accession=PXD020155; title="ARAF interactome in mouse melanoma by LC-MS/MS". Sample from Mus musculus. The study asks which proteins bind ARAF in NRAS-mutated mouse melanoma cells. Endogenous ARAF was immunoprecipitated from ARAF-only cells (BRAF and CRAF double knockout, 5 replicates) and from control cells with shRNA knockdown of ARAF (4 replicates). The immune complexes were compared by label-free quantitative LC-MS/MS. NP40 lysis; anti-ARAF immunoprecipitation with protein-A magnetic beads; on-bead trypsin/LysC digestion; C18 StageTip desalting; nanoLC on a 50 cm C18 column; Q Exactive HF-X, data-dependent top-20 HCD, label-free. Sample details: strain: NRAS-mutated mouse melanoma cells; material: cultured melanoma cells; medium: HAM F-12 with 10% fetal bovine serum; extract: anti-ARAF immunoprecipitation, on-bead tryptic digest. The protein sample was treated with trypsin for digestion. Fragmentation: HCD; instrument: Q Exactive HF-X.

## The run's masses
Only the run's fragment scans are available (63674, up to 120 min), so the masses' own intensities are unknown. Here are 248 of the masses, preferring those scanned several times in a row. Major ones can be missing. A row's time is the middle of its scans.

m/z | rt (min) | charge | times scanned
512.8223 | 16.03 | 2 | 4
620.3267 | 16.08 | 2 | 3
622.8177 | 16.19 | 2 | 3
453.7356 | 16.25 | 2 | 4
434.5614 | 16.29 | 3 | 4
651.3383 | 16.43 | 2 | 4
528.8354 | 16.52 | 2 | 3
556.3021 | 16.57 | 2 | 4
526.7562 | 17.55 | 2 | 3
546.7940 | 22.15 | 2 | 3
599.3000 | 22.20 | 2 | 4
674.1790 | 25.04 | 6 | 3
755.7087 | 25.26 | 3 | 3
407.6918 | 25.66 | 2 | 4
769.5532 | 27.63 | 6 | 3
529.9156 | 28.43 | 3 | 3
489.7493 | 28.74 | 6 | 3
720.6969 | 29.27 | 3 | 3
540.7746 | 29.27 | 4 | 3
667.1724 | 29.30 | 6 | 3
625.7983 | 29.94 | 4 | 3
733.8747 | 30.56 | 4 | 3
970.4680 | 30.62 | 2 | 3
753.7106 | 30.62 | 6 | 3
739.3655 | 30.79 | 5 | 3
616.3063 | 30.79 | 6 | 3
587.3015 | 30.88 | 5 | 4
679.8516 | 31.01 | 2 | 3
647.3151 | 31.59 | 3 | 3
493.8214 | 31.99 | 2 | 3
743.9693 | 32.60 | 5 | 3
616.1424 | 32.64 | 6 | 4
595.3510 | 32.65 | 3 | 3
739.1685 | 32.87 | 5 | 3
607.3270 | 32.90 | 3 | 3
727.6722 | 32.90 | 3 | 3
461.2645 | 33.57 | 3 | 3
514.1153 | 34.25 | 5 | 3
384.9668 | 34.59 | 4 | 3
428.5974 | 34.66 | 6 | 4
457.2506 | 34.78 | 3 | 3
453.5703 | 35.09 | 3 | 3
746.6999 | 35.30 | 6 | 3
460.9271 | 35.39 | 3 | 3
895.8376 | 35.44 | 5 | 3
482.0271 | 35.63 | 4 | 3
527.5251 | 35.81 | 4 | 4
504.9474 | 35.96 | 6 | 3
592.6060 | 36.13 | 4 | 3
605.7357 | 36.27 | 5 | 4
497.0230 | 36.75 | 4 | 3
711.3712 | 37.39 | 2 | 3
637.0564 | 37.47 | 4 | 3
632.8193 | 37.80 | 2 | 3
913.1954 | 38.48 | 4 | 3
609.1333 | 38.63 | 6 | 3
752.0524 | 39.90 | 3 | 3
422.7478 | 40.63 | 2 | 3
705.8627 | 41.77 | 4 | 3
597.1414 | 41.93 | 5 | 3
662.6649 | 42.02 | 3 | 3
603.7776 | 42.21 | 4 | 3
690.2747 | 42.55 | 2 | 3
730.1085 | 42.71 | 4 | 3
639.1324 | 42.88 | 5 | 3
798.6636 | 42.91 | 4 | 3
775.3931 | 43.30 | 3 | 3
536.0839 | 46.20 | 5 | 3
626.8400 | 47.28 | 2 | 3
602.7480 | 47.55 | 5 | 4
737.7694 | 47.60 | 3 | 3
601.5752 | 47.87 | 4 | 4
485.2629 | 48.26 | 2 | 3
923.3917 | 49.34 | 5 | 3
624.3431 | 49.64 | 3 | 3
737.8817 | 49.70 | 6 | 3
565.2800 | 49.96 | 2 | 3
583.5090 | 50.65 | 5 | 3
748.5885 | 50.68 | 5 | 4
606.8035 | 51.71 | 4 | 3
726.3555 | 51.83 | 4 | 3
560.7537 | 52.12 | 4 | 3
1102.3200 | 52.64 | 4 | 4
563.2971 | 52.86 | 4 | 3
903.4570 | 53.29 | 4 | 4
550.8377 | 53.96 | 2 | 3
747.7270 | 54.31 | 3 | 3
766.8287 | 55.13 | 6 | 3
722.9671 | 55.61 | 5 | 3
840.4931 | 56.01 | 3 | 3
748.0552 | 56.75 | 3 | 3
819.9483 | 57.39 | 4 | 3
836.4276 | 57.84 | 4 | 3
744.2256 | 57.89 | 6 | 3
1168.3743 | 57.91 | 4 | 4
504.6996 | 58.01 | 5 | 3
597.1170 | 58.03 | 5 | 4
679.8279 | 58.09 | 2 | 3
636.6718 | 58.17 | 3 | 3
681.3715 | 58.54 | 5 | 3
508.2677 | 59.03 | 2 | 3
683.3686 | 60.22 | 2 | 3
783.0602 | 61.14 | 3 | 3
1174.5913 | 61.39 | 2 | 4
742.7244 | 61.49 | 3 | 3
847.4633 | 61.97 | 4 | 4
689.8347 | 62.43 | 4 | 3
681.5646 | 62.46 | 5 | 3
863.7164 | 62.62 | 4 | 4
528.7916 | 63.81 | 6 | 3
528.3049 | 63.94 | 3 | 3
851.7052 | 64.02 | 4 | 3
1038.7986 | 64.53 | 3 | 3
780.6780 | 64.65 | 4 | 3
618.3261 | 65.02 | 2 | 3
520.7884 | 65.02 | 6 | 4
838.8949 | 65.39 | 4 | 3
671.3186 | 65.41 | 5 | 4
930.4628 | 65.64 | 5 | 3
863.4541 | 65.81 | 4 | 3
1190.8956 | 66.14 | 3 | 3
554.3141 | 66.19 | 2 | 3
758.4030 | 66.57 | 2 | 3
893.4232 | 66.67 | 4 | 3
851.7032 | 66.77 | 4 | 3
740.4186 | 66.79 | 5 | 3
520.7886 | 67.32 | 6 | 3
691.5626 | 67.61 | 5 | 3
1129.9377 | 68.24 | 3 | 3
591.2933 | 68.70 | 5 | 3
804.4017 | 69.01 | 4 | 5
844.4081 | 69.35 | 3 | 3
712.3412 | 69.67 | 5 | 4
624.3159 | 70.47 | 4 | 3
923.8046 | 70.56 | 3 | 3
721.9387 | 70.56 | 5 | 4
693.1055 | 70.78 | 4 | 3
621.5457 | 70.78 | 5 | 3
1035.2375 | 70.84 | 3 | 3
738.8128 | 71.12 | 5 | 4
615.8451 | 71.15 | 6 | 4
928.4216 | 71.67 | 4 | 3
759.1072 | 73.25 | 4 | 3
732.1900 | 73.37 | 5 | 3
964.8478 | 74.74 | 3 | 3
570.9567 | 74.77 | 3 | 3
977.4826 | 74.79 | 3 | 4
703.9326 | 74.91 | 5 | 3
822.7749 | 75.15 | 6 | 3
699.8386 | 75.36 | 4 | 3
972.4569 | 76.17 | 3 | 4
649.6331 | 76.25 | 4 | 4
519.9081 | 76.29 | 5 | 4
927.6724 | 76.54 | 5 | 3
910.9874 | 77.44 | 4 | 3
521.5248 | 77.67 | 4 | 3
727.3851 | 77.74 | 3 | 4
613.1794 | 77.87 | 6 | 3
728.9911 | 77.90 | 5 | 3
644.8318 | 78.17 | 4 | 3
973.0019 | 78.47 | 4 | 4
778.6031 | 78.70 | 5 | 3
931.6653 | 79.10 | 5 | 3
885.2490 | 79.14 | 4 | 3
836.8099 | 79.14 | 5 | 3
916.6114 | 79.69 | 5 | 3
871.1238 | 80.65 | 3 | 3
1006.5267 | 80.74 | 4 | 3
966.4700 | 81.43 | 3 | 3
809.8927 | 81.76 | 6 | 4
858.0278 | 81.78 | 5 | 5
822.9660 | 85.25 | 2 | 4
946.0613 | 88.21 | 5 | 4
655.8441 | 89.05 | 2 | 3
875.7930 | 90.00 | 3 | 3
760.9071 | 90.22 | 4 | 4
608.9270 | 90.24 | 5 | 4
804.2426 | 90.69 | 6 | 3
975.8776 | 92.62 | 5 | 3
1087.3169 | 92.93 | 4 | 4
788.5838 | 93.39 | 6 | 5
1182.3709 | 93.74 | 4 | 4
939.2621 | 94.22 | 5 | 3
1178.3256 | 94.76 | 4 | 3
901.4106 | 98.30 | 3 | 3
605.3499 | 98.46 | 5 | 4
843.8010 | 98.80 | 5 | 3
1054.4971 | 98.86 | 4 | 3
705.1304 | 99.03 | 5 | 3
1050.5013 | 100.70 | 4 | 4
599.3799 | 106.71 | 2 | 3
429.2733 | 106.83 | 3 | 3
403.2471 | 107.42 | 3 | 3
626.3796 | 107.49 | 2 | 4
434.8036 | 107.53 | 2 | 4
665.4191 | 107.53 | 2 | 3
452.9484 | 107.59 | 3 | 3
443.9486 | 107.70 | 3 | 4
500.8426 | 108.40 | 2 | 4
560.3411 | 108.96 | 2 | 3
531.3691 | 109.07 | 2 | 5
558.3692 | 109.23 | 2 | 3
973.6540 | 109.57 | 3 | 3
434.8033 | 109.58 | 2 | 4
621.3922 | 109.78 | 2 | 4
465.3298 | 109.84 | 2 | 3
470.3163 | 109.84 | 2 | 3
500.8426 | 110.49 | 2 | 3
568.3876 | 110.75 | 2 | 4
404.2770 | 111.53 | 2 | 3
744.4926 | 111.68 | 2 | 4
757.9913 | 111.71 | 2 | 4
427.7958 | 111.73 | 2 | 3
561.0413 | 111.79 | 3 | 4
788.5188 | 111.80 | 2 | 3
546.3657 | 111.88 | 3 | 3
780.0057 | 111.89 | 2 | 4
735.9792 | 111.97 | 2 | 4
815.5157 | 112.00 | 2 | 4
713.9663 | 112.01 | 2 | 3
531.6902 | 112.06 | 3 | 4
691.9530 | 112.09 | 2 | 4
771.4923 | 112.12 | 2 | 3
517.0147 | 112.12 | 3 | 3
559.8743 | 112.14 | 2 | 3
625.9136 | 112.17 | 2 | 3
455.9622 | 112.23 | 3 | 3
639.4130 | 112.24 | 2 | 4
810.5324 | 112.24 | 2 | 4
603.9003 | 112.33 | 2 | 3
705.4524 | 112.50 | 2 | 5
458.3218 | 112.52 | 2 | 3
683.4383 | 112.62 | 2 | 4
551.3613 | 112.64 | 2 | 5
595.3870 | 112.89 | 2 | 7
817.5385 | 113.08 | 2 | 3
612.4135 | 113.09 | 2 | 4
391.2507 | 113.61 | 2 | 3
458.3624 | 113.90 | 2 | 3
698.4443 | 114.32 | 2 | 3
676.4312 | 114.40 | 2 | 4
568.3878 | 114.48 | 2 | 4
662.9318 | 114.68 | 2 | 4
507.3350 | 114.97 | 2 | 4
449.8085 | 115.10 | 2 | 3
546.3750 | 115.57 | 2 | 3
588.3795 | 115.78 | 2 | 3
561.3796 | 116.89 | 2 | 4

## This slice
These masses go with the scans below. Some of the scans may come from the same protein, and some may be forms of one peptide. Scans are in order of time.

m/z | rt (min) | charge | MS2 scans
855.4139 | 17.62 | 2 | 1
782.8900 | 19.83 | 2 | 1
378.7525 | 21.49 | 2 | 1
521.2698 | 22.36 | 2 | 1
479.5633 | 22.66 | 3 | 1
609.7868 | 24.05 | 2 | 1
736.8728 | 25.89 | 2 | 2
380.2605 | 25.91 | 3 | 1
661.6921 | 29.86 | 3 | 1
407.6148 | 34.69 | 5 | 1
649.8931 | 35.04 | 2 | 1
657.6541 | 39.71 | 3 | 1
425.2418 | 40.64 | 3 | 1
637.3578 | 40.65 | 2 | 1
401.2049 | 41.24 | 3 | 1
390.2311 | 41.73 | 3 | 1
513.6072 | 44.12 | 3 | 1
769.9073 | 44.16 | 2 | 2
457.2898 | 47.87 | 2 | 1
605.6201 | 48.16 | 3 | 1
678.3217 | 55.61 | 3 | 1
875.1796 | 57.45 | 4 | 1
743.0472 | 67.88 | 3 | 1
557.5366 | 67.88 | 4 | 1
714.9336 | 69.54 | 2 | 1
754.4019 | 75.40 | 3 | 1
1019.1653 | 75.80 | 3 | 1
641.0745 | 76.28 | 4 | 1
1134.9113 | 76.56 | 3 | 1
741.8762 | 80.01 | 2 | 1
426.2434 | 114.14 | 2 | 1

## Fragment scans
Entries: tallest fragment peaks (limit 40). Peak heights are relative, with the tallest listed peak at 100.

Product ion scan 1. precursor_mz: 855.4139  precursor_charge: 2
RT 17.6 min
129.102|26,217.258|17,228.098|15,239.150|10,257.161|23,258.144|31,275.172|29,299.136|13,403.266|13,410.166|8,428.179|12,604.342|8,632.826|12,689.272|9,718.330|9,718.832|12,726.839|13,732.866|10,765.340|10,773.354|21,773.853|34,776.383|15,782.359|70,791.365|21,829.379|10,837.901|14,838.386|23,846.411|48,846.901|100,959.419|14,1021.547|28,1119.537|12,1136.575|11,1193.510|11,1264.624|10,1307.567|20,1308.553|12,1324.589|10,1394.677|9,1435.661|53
Assigned peaks: 129.102 y1-H2O; 228.098 b3-H2O; 257.161 y2-H2O; 258.144 y2-NH3; 275.172 y2; 299.136 b4-H2O; 403.266 y3; 428.179 b5-H2O; 604.342 y5; 632.826 y10 2+; 689.272 b7; 718.330 b13 2+; 718.832 b13 2+ isotope; 732.866 y12 2+; 773.354 b14-H2O 2+; 773.853 b14-NH3 2+; 776.383 y13 2+; 782.359 b14 2+; 846.411 prec-H2O 2+; 846.901 prec-NH3 2+; 959.419 b9; 1021.547 y8; 1119.537 y9-NH3; 1136.575 y9; 1193.510 b11; 1264.624 y10; 1307.567 b12; 1435.661 b13
Candidate peptides:
1. GTSAEQDNRFSNKQK (very high, 99%)
From: Serine/arginine repetitive matrix protein 1 (Srrm1, Q52KI8)

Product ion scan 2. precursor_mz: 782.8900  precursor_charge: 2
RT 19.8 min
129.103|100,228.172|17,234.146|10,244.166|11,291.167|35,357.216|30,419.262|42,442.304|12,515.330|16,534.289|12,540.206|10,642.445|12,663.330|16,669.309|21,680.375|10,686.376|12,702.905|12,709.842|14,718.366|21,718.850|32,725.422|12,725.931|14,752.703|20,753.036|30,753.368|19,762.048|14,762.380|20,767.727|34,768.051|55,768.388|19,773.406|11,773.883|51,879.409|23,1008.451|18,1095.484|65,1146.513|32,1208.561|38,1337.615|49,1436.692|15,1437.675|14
Assigned peaks: 129.103 y1-H2O; 228.172 b2; 234.146 y2; 291.167 y3; 357.216 b3; 419.262 y4; 534.289 y5; 663.330 y6; 669.309 y12 2+; 686.376 b6; 709.842 b13 2+; 718.850 y13 2+; 773.406 b7; 773.883 prec-H2O 2+; 879.409 y8; 1008.451 y9; 1095.484 y10; 1146.513 b10; 1208.561 y11; 1337.615 y12; 1436.692 y13
Candidate peptides:
1. KVELSESEEDKGSK (very high, 99%)
From: Serine/arginine repetitive matrix protein 1 (Srrm1, Q52KI8)

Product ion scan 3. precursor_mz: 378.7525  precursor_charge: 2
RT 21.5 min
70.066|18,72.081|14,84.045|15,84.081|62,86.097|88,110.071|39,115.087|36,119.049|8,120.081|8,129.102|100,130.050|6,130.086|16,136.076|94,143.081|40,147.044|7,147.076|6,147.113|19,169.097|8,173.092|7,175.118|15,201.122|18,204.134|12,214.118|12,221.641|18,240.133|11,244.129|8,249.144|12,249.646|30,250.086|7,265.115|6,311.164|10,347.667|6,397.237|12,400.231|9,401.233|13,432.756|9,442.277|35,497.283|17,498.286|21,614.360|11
Assigned peaks: 70.066 imm P; 84.081 imm K-NH3; 86.097 imm L/I; 129.102 y1-H2O; 130.086 y1-NH3; 147.113 y1; 201.122 y2-NH3
Candidate peptides:
1. KSPLLAK (low, 60%)
From: RNA cytosine C(5)-methyltransferase NSUN2 (Nsun2, Q1HFZ0), if the peptide is right

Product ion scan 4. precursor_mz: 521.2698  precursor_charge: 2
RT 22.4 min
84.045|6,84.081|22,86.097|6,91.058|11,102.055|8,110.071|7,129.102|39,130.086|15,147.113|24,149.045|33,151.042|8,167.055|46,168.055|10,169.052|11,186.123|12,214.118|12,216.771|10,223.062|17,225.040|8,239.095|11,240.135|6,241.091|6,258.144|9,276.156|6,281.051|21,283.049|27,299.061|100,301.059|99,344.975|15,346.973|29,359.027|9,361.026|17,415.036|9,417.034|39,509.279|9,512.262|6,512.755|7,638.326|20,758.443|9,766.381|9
Assigned peaks: 84.045 a1; 84.081 imm K-NH3; 86.097 imm L/I; 102.055 imm E; 129.102 y1-H2O; 130.086 y1-NH3; 147.113 y1; 258.144 y2-H2O; 276.156 y2; 509.279 b4; 512.262 prec-H2O 2+; 512.755 prec-NH3 2+; 638.326 b5; 766.381 b6
Candidate peptides:
1. [Gln->pyro-Glu]-QRQIEQEK (very high, 99%)
From: Serine/arginine repetitive matrix protein 1 (Srrm1, Q52KI8)

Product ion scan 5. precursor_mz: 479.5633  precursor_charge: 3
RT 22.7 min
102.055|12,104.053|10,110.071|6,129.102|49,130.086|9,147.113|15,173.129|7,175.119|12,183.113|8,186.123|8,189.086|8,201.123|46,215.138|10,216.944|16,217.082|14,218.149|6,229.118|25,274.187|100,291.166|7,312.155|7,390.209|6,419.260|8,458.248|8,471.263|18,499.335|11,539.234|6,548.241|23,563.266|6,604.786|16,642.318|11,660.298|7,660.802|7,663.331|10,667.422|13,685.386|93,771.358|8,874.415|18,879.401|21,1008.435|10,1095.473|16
Relative to scan 2, this peptide measures about 128.10 Da lighter. The peaks in common include that scan's y3, y4, y6, y8, y9 and y10. Shifted by that mass: that scan's b3 to 229.118 (b2 here).
Assigned peaks: 102.055 imm E; 129.102 y1-H2O; 130.086 y1-NH3; 147.113 y1; 201.123 a2; 229.118 b2; 291.166 y3; 419.260 y4; 539.234 y10-H2O 2+; 548.241 y10 2+; 604.786 y11 2+; 660.298 y12-H2O 2+; 660.802 y12-H2O 2+ isotope; 663.331 y6; 879.401 y8; 1008.435 y9; 1095.473 y10
Candidate peptides:
1. VELSESEEDKGSK (very high, 99%)
From: Serine/arginine repetitive matrix protein 1 (Srrm1, Q52KI8)
Apparently also in the isolation window: RDLQEEPAPVRK (3+, m/z 479.93): 499.335 y4; 642.318 b5; 667.422 y6; 771.358 b6

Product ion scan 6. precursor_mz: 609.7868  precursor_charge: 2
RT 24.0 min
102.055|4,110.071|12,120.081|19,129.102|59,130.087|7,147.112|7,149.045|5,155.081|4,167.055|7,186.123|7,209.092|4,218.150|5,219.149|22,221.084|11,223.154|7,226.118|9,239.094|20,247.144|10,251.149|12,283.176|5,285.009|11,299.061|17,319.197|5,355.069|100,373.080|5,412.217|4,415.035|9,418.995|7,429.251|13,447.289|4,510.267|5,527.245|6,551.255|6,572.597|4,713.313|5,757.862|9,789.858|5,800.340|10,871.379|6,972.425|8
Assigned peaks: 120.081 imm F; 129.102 y1-H2O; 130.087 y1-NH3; 147.112 y1; 218.150 y2; 219.149 a2; 247.144 b2; 319.197 y3; 447.289 y4; 713.313 y6; 800.340 y7; 871.379 y8; 972.425 y9
Candidate peptides:
1. VFTASC[Trioxidation]DKTAK (high, 85%)
From: mRNA export factor (Rae1, Q8C570)

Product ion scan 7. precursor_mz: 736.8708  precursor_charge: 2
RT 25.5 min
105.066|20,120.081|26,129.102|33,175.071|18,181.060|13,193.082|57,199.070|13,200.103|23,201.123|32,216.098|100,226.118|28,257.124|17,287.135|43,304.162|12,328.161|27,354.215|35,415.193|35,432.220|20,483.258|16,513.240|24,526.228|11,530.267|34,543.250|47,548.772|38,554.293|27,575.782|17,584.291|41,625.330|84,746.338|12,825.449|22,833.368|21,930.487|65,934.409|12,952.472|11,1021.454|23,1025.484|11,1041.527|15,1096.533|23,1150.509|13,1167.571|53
Assigned peaks: 175.071 y2-H2O; 193.082 y2; 199.070 b2-NH3; 200.103 internal QA; 201.123 internal LS; 216.098 b2; 226.118 internal QP; 257.124 internal QQ; 287.135 b3; 328.161 internal QAQ; 354.215 internal PQK; 415.193 b4; 483.258 internal PQKE; 526.228 b5-NH3; 543.250 b5; 548.772 b10 2+; 554.293 internal PQKEA; 575.782 b11-NH3 2+; 584.291 b11 2+; 625.330 internal PQKEAA; 930.487 y9; 1041.527 y10-NH3; 1096.533 b10; 1167.571 b11
Candidate peptides:
1. SQAQQPQKEAALSS (very high, 99%)
From: Protein LSM12 (Lsm12, Q9D0R8)
Apparently also in the isolation window: SSFESTSSEPSGRN (2+, m/z 736.32): 530.267 y5; 746.338 y7; 833.368 y8; 1021.454 y10

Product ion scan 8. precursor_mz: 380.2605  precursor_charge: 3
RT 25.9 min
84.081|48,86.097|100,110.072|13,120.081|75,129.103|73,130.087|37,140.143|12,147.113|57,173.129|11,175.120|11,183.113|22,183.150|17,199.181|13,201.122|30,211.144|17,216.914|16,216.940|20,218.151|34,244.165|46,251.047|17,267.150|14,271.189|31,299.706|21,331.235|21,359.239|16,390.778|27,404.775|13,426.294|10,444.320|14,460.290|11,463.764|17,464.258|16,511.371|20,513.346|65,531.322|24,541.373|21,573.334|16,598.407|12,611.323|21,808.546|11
Assigned peaks: 84.081 imm K-NH3; 86.097 imm L/I; 129.103 y1-H2O; 130.087 y1-NH3; 147.113 y1; 183.150 internal PL-CO; 199.181 a2; 201.122 y2-NH3; 211.144 internal PL; 218.151 y2; 271.189 y5 2+; 299.706 b5 2+; 331.235 y3; 404.775 b7 2+; 444.320 y4; 511.371 b4; 513.346 y9 2+; 541.373 y5; 598.407 b5; 808.546 b7
Candidate peptides:
1. ILRKSPLLAK (very high, 99%)
From: RNA cytosine C(5)-methyltransferase NSUN2 (Nsun2, Q1HFZ0)

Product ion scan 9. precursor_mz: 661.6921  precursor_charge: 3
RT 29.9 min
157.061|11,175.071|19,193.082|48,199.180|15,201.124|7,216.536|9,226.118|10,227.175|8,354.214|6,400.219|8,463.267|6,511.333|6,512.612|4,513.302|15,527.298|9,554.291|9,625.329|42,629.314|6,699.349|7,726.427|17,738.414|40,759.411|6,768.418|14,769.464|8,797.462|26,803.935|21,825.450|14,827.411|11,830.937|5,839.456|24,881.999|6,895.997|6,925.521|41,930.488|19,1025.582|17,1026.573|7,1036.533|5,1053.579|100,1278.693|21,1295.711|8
Against scan 7, the neutral mass is about 510.33 Da heavier. Shared peaks include that scan's y2 and y9. Shifted by that mass, divided by the ion's charge: scan 7's b2 to 726.427 (b6 here), b3 to 797.462 (b7 here), b4 to 925.521 (b8 here), b5 to 1053.579 (b9 here), b10 2+ to 803.935 (b14 2+ here).
Assigned peaks: 175.071 y2-H2O; 193.082 y2; 199.180 a2; 201.124 internal LS; 226.118 internal QP; 227.175 b2; 354.214 internal PQK; 400.219 internal KEAA; 463.267 b8 2+; 511.333 b4; 527.298 b9 2+; 554.291 internal PQKEA; 625.329 internal PQKEAA; 726.427 b6; 759.411 b13-H2O 2+; 768.418 b13 2+; 769.464 a7; 797.462 b7; 803.935 b14 2+; 830.937 b15-NH3 2+; 839.456 b15 2+; 895.997 b16 2+; 925.521 b8; 930.488 y9; 1025.582 a9; 1053.579 b9; 1278.693 b11
Candidate peptides:
1. ILQRSQAQQPQKEAALSS (very high, 99%)
From: Protein LSM12 (Lsm12, Q9D0R8)

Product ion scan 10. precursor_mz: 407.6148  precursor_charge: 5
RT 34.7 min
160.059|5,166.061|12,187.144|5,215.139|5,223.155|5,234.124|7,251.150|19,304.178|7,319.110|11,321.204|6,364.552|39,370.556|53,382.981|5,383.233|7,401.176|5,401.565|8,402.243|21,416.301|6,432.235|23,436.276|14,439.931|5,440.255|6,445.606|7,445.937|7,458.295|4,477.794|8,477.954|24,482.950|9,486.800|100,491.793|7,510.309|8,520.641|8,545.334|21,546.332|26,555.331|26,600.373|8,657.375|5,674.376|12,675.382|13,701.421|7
Assigned peaks: nothing assigned
Candidate peptides: unknown

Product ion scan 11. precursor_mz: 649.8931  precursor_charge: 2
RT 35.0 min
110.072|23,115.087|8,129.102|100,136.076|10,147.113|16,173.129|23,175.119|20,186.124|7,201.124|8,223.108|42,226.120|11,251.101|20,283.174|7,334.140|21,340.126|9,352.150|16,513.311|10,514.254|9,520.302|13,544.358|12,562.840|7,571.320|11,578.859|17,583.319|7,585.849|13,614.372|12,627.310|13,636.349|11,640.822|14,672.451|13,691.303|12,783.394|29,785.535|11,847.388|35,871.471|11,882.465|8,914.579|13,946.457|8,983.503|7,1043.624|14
Assigned peaks: 115.087 a2; 129.102 y1-H2O; 147.113 y1; 513.311 y8-H2O 2+; 514.254 b5; 520.302 b9 2+; 544.358 y4; 578.859 y9 2+; 614.372 y10 2+; 672.451 y5; 785.535 y6; 914.579 y7; 1043.624 y8
Candidate peptides:
1. AAIEEIKQRLK (very high, 99%)
From: Nucleolar protein 12 (Nol12, Q8BG17)

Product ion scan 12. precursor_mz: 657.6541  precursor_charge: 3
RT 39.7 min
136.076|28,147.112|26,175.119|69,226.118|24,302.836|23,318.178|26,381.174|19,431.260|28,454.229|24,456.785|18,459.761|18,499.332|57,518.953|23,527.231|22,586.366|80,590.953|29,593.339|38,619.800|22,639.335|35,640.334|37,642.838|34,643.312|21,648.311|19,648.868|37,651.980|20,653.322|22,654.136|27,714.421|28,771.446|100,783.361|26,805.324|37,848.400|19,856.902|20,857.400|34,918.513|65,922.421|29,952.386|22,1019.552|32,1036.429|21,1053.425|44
Assigned peaks: 175.119 y1; 459.761 y8 2+; 499.332 y4; 527.231 b9 2+; 586.366 y5; 651.980 prec-NH3 3+; 714.421 y6; 771.446 y7; 805.324 b7; 848.400 y15-H2O 2+; 857.400 y15 2+; 918.513 y8; 952.386 b8; 1019.552 y9; 1036.429 b9-NH3; 1053.425 b9
Candidate peptides:
1. KEESEDSFTFGQSPVKR (very high, 99%)
From: S1 RNA-binding domain-containing protein 1 (Srbd1, Q497V5)

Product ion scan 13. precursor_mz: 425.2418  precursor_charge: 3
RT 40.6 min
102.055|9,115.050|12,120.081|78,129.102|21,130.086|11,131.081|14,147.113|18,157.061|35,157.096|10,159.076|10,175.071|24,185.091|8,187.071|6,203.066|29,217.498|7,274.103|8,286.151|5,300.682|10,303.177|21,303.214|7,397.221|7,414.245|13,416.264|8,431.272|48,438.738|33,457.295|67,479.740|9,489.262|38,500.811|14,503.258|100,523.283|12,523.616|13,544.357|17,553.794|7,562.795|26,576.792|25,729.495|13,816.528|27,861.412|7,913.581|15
Assigned peaks: 129.102 y1-H2O; 130.086 y1-NH3; 147.113 y1; 175.071 a2; 203.066 b2; 274.103 b3; 457.295 y8 2+; 500.811 y9 2+; 729.495 y6; 816.528 y7; 913.581 y8
Candidate peptides:
1. SDASPSSIRILK (very high, 99%)
From: DNA replication licensing factor MCM5 (Mcm5, P49718)

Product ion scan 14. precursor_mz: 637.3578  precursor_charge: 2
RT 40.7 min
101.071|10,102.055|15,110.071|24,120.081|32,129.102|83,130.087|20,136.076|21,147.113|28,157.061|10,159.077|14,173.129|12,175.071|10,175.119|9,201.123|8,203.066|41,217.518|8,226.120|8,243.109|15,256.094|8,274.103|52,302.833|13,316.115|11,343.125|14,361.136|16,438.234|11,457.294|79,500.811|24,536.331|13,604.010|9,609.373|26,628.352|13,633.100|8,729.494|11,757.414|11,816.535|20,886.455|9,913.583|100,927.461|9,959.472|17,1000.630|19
Same neutral mass as scan 13, at another charge and at about the same time. The peaks in common include that scan's b2, b3, y1, y6, y7, y8, y8 2+ and y9 2+.
Assigned peaks: 129.102 y1-H2O; 130.087 y1-NH3; 147.113 y1; 159.077 internal AS; 173.129 internal SI-CO; 175.071 a2; 201.123 internal SI; 203.066 b2; 256.094 b3-H2O; 274.103 b3; 343.125 b4-H2O; 361.136 b4; 457.294 y8 2+; 500.811 y9 2+; 536.331 y10 2+; 628.352 prec-H2O 2+; 729.494 y6; 816.535 y7; 913.583 y8
Candidate peptides:
1. SDASPSSIRILK (very high, 99%)
From: DNA replication licensing factor MCM5 (Mcm5, P49718)

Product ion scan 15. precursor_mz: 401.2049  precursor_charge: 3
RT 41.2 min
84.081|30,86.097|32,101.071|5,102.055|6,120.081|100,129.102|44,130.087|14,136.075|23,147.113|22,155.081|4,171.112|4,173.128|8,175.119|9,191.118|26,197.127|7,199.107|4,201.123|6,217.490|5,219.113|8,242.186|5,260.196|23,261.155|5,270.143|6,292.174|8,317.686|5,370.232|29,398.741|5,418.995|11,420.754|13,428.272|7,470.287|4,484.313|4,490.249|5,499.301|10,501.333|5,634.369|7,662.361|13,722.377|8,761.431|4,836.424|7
Assigned peaks: 84.081 imm K-NH3; 102.055 imm E; 120.081 imm F; 129.102 y1-H2O; 130.087 y1-NH3; 147.113 y1; 191.118 a2; 219.113 b2; 261.155 y2; 722.377 y6; 836.424 y7
Candidate peptides:
1. FAFNGEFKNK (very high, 99%)
From: Inorganic pyrophosphatase 2, mitochondrial (Ppa2, Q91VM9)

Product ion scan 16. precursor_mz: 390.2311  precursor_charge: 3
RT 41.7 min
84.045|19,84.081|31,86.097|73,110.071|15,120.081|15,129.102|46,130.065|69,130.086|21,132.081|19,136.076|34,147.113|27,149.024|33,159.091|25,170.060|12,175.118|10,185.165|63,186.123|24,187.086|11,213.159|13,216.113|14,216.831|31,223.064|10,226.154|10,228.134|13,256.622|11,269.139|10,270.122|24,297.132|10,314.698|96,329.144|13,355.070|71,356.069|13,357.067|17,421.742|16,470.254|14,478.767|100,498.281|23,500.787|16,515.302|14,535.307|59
Assigned peaks: 86.097 imm L/I; 175.118 y1; 185.165 a2; 213.159 b2; 228.134 internal LN; 314.698 y5 2+; 329.144 internal NVD; 421.742 y7 2+; 470.254 y8-NH3 2+; 478.767 y8 2+; 498.281 y4-NH3; 515.302 y4; 535.307 y9 2+
Candidate peptides:
1. VLNVDIPRSR (very high, 99%)
From: S1 RNA-binding domain-containing protein 1 (Srbd1, Q497V5)

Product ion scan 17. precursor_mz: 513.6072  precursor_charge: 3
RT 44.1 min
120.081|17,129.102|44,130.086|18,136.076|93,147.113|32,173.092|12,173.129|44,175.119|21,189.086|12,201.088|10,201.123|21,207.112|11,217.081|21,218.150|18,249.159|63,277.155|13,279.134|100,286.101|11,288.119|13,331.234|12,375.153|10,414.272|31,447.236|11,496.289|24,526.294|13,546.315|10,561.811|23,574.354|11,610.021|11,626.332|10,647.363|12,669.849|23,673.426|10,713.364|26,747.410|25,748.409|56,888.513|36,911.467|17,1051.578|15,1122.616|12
Assigned peaks: 129.102 y1-H2O; 130.086 y1-NH3; 136.076 imm Y; 147.113 y1; 173.092 internal EA-CO; 173.129 a2; 189.086 internal SE-CO; 201.088 internal EA; 201.123 b2; 217.081 internal SE; 218.150 y2; 288.119 internal SEA; 331.234 y3; 375.153 internal SSEA; 526.294 y9 2+; 561.811 y10 2+; 574.354 y5; 626.332 y11 2+; 669.849 y12 2+; 673.426 y6; 713.364 y13 2+; 888.513 y8; 1051.578 y9; 1122.616 y10
Candidate peptides:
1. LSSEAYSQVKDLAK (very high, 99%)
From: RNA cytosine C(5)-methyltransferase NSUN2 (Nsun2, Q1HFZ0)

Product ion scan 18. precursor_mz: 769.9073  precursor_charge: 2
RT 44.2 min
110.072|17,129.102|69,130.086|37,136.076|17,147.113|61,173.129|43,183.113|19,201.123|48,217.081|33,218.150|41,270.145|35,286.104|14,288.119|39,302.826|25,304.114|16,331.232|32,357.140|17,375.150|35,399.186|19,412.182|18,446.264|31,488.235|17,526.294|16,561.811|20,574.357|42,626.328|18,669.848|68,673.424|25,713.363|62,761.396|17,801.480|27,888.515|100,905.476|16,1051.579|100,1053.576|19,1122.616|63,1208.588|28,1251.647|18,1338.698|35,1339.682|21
Same neutral mass as scan 17, in a different charge state and at about the same time. The peaks in common include scan 17's y8, y9, y9 2+, y10, y10 2+, y11 2+, y12 2+ and y13 2+.
Assigned peaks: 129.102 y1-H2O; 130.086 y1-NH3; 136.076 imm Y; 147.113 y1; 173.129 a2; 183.113 b2-H2O; 201.123 b2; 217.081 internal SE; 218.150 y2; 270.145 b3-H2O; 286.104 internal SSE-H2O; 288.119 internal SEA; 304.114 internal SSE; 331.232 y3; 375.150 internal SSEA; 399.186 b4-H2O; 446.264 y4; 488.235 b5; 526.294 y9 2+; 561.811 y10 2+; 574.357 y5; 626.328 y11 2+; 669.848 y12 2+; 673.424 y6; 713.363 y13 2+; 761.396 prec-NH3 2+; 801.480 y7; 888.515 y8; 1051.579 y9; 1122.616 y10; 1208.588 b11; 1251.647 y11; 1338.698 y12
Candidate peptides:
1. LSSEAYSQVKDLAK (very high, 99%)
From: RNA cytosine C(5)-methyltransferase NSUN2 (Nsun2, Q1HFZ0)

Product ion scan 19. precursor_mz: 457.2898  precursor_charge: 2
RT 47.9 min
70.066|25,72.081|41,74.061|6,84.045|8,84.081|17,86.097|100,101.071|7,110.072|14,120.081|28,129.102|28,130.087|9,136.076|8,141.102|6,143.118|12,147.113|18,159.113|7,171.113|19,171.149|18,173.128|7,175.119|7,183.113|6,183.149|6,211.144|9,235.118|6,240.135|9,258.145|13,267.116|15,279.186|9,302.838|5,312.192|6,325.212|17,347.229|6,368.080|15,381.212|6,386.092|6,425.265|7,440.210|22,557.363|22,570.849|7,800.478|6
Assigned peaks: 70.066 imm P; 72.081 imm V; 74.061 imm T; 84.081 imm K-NH3; 86.097 imm L/I; 129.102 y1-H2O; 130.087 y1-NH3; 143.118 a2; 147.113 y1; 171.113 b2; 183.149 internal PL-CO; 211.144 internal PL; 240.135 b3-H2O; 258.145 b3; 279.186 y5 2+; 312.192 internal PLT; 347.229 y3; 557.363 y5
Candidate peptides:
1. LGSVPLTVK (very high, 99%)
From: TRPM8 channel-associated factor 1 (Tcaf1, Q8BNE1)

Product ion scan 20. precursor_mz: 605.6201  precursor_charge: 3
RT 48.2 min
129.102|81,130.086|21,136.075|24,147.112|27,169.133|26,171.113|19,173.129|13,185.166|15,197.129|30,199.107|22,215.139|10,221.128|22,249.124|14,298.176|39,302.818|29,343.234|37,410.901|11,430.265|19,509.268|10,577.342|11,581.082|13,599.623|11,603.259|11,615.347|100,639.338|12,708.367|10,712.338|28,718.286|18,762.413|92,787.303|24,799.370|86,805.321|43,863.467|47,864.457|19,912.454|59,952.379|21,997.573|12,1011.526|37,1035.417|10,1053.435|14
Compared with scan 12, the neutral mass is about 156.10 Da lighter. The peaks in common include that scan's b7, b8 and b9. Shifted by that mass: scan 12's y4 to 343.234 (y3 here), y5 to 430.265 (y4 here), y7 to 615.347 (y6 here), y8 to 762.413 (y7 here), y9 to 863.467 (y8 here).
Assigned peaks: 129.102 y1-H2O; 130.086 y1-NH3; 147.112 y1; 169.133 internal PV-CO; 197.129 internal PV; 221.128 internal FT-CO; 249.124 internal FT; 343.234 y3; 430.265 y4; 599.623 prec-H2O 3+; 603.259 b5; 615.347 y6; 718.286 b6; 762.413 y7; 787.303 b7-H2O; 805.321 b7; 863.467 y8; 952.379 b8; 1035.417 b9-H2O; 1053.435 b9
Candidate peptides:
1. KEESEDSFTFGQSPVK (very high, 99%)
From: S1 RNA-binding domain-containing protein 1 (Srbd1, Q497V5)

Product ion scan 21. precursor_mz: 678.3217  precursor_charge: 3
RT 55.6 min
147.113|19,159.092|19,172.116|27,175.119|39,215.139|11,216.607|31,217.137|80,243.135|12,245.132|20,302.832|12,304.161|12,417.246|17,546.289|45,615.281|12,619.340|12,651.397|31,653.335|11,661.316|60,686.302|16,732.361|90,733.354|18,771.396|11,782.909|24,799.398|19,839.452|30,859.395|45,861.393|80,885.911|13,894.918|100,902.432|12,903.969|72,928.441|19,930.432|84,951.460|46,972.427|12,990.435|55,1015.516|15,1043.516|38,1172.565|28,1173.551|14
Assigned peaks: 175.119 y1; 215.139 internal LE-CO; 217.137 a2; 243.135 internal LE; 245.132 b2; 304.161 y2; 417.246 y3; 546.289 y4; 661.316 y5; 732.361 y6; 859.395 b7; 861.393 y7; 885.911 y15-H2O 2+; 894.918 y15 2+; 930.432 b8; 951.460 y16 2+; 972.427 y8-H2O; 990.435 y8; 1043.516 b9; 1172.565 b10
Candidate peptides:
1. MLAEREEALEEADELER (very high, 99%)
From: Nucleolar protein 12 (Nol12, Q8BG17)

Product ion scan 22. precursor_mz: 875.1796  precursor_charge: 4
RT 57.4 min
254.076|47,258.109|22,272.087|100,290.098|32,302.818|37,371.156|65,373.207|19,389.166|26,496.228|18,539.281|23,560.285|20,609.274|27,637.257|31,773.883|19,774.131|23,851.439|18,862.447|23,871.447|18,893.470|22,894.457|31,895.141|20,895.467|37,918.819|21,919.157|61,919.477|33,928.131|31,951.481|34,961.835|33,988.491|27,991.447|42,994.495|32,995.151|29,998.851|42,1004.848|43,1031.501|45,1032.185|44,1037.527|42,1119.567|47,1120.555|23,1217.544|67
Assigned peaks: 258.109 internal QE; 272.087 b3-H2O; 290.098 b3; 371.156 b4-H2O; 373.207 y3; 389.166 b4; 496.228 y8 2+; 539.281 y5-H3PO4; 560.285 y10-H3PO4 2+; 609.274 y10 2+; 637.257 y5; 893.470 y8-H3PO4; 951.481 y26 3+; 991.447 y8; 994.495 y27 3+; 1119.567 y10-H3PO4; 1217.544 y10
Candidate peptides:
1. DSSVQEATSTSDILKAPKPEPVPEPKEPS[Phospho]PEK (high, 85%)
From: Serine/arginine repetitive matrix protein 1 (Srrm1, Q52KI8)

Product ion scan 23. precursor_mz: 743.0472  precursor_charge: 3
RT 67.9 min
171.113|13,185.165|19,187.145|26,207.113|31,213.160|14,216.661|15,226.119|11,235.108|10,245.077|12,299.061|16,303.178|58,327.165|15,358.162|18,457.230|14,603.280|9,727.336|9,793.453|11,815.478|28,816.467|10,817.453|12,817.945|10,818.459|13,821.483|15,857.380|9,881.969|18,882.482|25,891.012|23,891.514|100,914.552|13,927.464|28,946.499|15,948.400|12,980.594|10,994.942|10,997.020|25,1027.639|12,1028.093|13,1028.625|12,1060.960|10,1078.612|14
Assigned peaks: 207.113 a2; 235.108 b2; 817.453 y14 2+; 881.969 y15 2+; 946.499 y16 2+; 997.020 y17 2+; 1078.612 y9
Candidate peptides:
1. AYTEEDLDLVEKGFSNLRK (high, 90%)
From: C-1-tetrahydrofolate synthase, cytoplasmic (Mthfd1, Q922D8)

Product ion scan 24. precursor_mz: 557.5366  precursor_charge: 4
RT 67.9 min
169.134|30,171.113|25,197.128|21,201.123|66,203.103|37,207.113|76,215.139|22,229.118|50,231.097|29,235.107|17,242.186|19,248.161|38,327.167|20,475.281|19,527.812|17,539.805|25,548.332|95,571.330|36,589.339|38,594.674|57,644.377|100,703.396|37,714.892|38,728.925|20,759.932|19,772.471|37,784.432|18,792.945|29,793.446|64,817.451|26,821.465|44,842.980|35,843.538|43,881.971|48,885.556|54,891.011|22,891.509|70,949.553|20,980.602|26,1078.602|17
The same neutral mass as scan 23, in a different charge state and at about the same time. Shared peaks include scan 23's b2, y9, y14 2+ and y15 2+.
Assigned peaks: 207.113 a2; 235.107 b2; 475.281 y8 2+; 539.805 y9 2+; 589.339 y10 2+; 703.396 y12 2+; 759.932 y13 2+; 817.451 y14 2+; 821.465 y7; 881.971 y15 2+; 949.553 y8; 1078.602 y9
Candidate peptides:
1. AYTEEDLDLVEKGFSNLRK (very high, 99%)
From: C-1-tetrahydrofolate synthase, cytoplasmic (Mthfd1, Q922D8)

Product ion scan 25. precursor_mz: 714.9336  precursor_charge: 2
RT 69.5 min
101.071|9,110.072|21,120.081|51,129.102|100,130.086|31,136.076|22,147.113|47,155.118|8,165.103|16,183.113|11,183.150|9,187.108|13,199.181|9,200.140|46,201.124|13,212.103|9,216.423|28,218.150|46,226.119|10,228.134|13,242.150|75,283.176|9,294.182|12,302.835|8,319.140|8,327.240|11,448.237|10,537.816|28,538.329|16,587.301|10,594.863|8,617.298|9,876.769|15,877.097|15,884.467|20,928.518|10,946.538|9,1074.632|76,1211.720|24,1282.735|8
Assigned peaks: 101.071 a2; 120.081 imm F; 129.102 y1-H2O; 130.086 y1-NH3; 147.113 y1; 200.140 y2-H2O; 201.124 y2-NH3; 218.150 y2; 242.150 b3; 448.237 y4; 537.816 y9 2+; 1074.632 y9; 1211.720 b11; 1282.735 b12
Candidate peptides:
1. AGLIPIRFITEAK (high, 90%)
From: S1 RNA-binding domain-containing protein 1 (Srbd1, Q497V5)

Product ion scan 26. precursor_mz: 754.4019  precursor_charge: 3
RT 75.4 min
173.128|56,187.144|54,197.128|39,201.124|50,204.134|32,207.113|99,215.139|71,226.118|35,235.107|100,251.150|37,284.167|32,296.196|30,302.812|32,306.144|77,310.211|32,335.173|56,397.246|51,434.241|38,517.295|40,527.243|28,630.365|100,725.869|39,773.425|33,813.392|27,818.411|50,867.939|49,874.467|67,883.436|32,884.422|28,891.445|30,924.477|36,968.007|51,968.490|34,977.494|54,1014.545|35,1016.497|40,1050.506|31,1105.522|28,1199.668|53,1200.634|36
Assigned peaks: 207.113 a2; 235.107 b2; 284.167 y2; 306.144 b3; 773.425 y6; 1199.668 y10
Candidate peptides:
1. AYAISAGVSLEGQQLFQTIHK (moderate, 70%)
From: Protein LSM12 (Lsm12, Q9D0R8), if the peptide is right

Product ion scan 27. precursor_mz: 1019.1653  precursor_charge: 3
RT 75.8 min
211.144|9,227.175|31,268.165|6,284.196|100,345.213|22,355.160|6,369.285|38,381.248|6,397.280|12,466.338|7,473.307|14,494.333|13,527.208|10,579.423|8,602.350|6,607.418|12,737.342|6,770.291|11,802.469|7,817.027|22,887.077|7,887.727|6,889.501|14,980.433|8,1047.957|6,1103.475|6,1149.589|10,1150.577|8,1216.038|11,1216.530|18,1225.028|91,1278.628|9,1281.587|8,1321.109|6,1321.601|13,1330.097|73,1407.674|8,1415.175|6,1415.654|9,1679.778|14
Assigned peaks: 211.144 internal LP; 227.175 b2; 268.165 internal GLP; 284.196 b3; 345.213 y3; 355.160 internal PEQ; 369.285 a4; 381.248 internal LGLP; 397.280 b4; 466.338 a5; 473.307 y4; 494.333 b5; 527.208 internal PEQGD; 579.423 a6; 602.350 y5; 607.418 b6; 802.469 y7; 889.501 y8; 1047.957 y19 2+; 1103.475 y20-NH3 2+; 1149.589 y10; 1216.038 y22-H2O 2+; 1216.530 y22-NH3 2+; 1225.028 y22 2+; 1278.628 y11; 1281.587 y23 2+; 1321.109 y24-H2O 2+; 1321.601 y24-NH3 2+; 1330.097 y24 2+; 1407.674 y12; 1415.175 y26 2+; 1679.778 y15
Candidate peptides:
1. LLGLPLPEQGDQDGSQEEEMSSLEKPTK (very high, 99%)
From: Nucleolar protein 12 (Nol12, Q8BG17)

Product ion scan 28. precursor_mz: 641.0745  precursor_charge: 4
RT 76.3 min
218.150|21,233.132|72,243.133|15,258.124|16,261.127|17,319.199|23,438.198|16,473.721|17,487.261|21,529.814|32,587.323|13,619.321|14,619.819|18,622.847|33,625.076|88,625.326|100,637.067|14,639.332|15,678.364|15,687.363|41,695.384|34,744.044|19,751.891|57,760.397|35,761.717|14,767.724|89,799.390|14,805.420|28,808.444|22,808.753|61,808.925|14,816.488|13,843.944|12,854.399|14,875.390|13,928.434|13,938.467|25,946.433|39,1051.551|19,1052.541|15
Assigned peaks: 218.150 y2; 233.132 a2; 243.133 internal LE; 261.127 b2; 319.199 y3; 438.198 b7 2+; 473.721 b8 2+; 529.814 y9 2+; 587.323 y10 2+; 622.847 y11 2+; 625.076 prec-CH4SO 4+; 625.326 prec-CH4SO 4+ isotope; 678.364 y12-H2O 2+; 687.363 y12 2+; 744.044 y19 3+; 751.891 y13 2+; 767.724 y20 3+; 805.420 y21 3+; 808.444 y14 2+; 816.488 y7; 843.944 y15 2+; 875.390 b7; 928.434 b8-H2O; 946.433 b8
Candidate peptides:
1. M[Oxidation]LAEREEALEEADELERLVTAK (very high, 99%)
From: Nucleolar protein 12 (Nol12, Q8BG17)

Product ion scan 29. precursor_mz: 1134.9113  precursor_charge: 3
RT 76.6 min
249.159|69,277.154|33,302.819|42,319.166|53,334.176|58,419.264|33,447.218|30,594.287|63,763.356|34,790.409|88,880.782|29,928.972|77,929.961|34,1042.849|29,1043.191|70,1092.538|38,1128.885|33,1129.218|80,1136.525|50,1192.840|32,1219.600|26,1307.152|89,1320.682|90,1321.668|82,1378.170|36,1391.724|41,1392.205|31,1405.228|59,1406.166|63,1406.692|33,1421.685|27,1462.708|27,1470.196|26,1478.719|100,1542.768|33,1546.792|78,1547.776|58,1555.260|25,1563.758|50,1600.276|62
Assigned peaks: 249.159 a2; 277.154 b2; 319.166 y3; 334.176 b3; 447.218 y4; 594.287 y5; 763.356 b7; 790.409 y7; 928.972 y16 2+; 1042.849 y29 3+; 1043.191 y29 3+ isotope; 1128.885 prec-H2O 3+; 1129.218 prec-NH3 3+; 1307.152 b24 2+; 1320.682 y24 2+; 1378.170 y25 2+; 1405.228 b26 2+; 1421.685 y26 2+; 1470.196 y27-NH3 2+; 1478.719 y27 2+; 1542.768 b28 2+; 1546.792 b15; 1555.260 y29-NH3 2+; 1563.758 y29 2+; 1600.276 b29 2+
Candidate peptides:
1. YLGINSDGLVVGRSDAIGPREQWEPVFQDGK (high, 90%)
From: Protein FRG1 (Frg1, P97376)

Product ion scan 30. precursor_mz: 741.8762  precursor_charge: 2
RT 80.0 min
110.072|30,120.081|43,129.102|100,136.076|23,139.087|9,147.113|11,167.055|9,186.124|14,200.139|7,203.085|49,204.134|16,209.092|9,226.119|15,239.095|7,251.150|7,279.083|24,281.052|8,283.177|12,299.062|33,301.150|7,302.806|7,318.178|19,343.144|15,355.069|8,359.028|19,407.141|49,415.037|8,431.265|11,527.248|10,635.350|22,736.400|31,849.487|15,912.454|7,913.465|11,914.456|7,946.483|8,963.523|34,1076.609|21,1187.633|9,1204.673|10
Assigned peaks: 120.081 imm F; 129.102 y1-H2O; 147.113 y1; 186.124 y2-H2O; 204.134 y2; 279.083 b2; 301.150 y3-NH3; 318.178 y3; 343.144 b3-CH4SO; 407.141 b3; 431.265 y4; 635.350 y6; 736.400 y7; 849.487 y8; 963.523 y9; 1076.609 y10; 1187.633 y11-NH3; 1204.673 y11
Candidate peptides:
1. M[Oxidation]MQINLTGFLNGK (low, 55%)
2. MM[Oxidation]QINLTGFLNGK (low, 45%)
Localization is not certain.
From: Serine/arginine repetitive matrix protein 1 (Srrm1, Q52KI8)

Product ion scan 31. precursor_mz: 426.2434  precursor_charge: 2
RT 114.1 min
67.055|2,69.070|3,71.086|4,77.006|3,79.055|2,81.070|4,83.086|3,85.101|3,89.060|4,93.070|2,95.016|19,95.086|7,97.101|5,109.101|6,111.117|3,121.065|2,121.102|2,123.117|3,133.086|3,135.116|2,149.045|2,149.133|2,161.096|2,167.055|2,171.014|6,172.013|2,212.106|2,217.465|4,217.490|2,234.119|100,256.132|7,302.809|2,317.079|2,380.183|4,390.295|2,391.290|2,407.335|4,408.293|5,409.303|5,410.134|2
Assigned peaks: nothing assigned
Candidate peptides: none found

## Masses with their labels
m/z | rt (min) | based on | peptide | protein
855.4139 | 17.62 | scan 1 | GTSAEQDNRFSNKQK | Srrm1
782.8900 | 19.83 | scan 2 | KVELSESEEDKGSK | Srrm1
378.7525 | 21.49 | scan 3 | KSPLLAK (uncertain) | Nsun2, if the peptide is right
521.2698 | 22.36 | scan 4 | [Gln->pyro-Glu]-QRQIEQEK | Srrm1
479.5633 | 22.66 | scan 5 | VELSESEEDKGSK | Srrm1
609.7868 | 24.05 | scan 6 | VFTASC[Trioxidation]DKTAK | Rae1
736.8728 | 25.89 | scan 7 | SQAQQPQKEAALSS | Lsm12
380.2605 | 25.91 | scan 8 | ILRKSPLLAK | Nsun2
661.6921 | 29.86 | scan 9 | ILQRSQAQQPQKEAALSS | Lsm12
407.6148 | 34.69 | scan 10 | no label | -
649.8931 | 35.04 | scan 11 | AAIEEIKQRLK | Nol12
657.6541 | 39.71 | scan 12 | KEESEDSFTFGQSPVKR | Srbd1
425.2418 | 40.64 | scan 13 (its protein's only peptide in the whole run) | SDASPSSIRILK | Mcm5 (rests on one peptide)
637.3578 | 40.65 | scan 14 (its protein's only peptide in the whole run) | SDASPSSIRILK | Mcm5 (rests on one peptide)
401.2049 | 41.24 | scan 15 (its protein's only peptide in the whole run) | FAFNGEFKNK | Ppa2 (rests on one peptide)
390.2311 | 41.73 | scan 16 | VLNVDIPRSR | Srbd1
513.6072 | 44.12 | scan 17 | LSSEAYSQVKDLAK | Nsun2
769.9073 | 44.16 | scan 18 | LSSEAYSQVKDLAK | Nsun2
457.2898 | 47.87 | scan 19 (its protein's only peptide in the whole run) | LGSVPLTVK | Tcaf1 (rests on one peptide)
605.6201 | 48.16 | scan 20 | KEESEDSFTFGQSPVK | Srbd1
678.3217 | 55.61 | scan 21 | MLAEREEALEEADELER | Nol12
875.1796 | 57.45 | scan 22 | DSSVQEATSTSDILKAPKPEPVPEPKEPS[Phospho]PEK | Srrm1
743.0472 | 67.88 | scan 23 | AYTEEDLDLVEKGFSNLRK | Mthfd1
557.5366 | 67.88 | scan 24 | AYTEEDLDLVEKGFSNLRK | Mthfd1
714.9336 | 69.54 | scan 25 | AGLIPIRFITEAK | Srbd1
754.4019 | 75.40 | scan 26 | AYAISAGVSLEGQQLFQTIHK (uncertain) | Lsm12, if the peptide is right
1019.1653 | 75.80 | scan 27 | LLGLPLPEQGDQDGSQEEEMSSLEKPTK | Nol12
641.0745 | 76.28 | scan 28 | M[Oxidation]LAEREEALEEADELERLVTAK | Nol12
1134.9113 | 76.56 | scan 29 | YLGINSDGLVVGRSDAIGPREQWEPVFQDGK | Frg1
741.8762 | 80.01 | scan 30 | M[Oxidation]MQINLTGFLNGK (site uncertain) | Srrm1
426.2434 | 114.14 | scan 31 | no label | -

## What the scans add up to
- Scans 1, 2, 4, 5, 22 and 30: 6 peptides of Serine/arginine repetitive matrix protein 1 (Srrm1, Q52KI8). These scans cover residues 8-22, 84-96, 133-140, 232-263 and 457-470 of its 946 residues.
- Scans 7 and 9: 2 peptides of Protein LSM12 (Lsm12, Q9D0R8). These scans cover residues 178-195 of its 195 residues. Scan 26 may belong here too.
- Scans 8, 17 and 18: 2 peptides of RNA cytosine C(5)-methyltransferase NSUN2 (Nsun2, Q1HFZ0). These scans cover residues 135-144 and 640-653 of its 757 residues. Scan 3 may belong here too.
- Scans 11, 21, 27 and 28: 4 peptides of Nucleolar protein 12 (Nol12, Q8BG17). These scans cover residues 45-55, 72-93 and 121-148 of its 217 residues.
- Scans 12, 16, 20 and 25: 4 peptides of S1 RNA-binding domain-containing protein 1 (Srbd1, Q497V5). These scans cover residues 162-178, 930-942 and 964-973 of its 982 residues.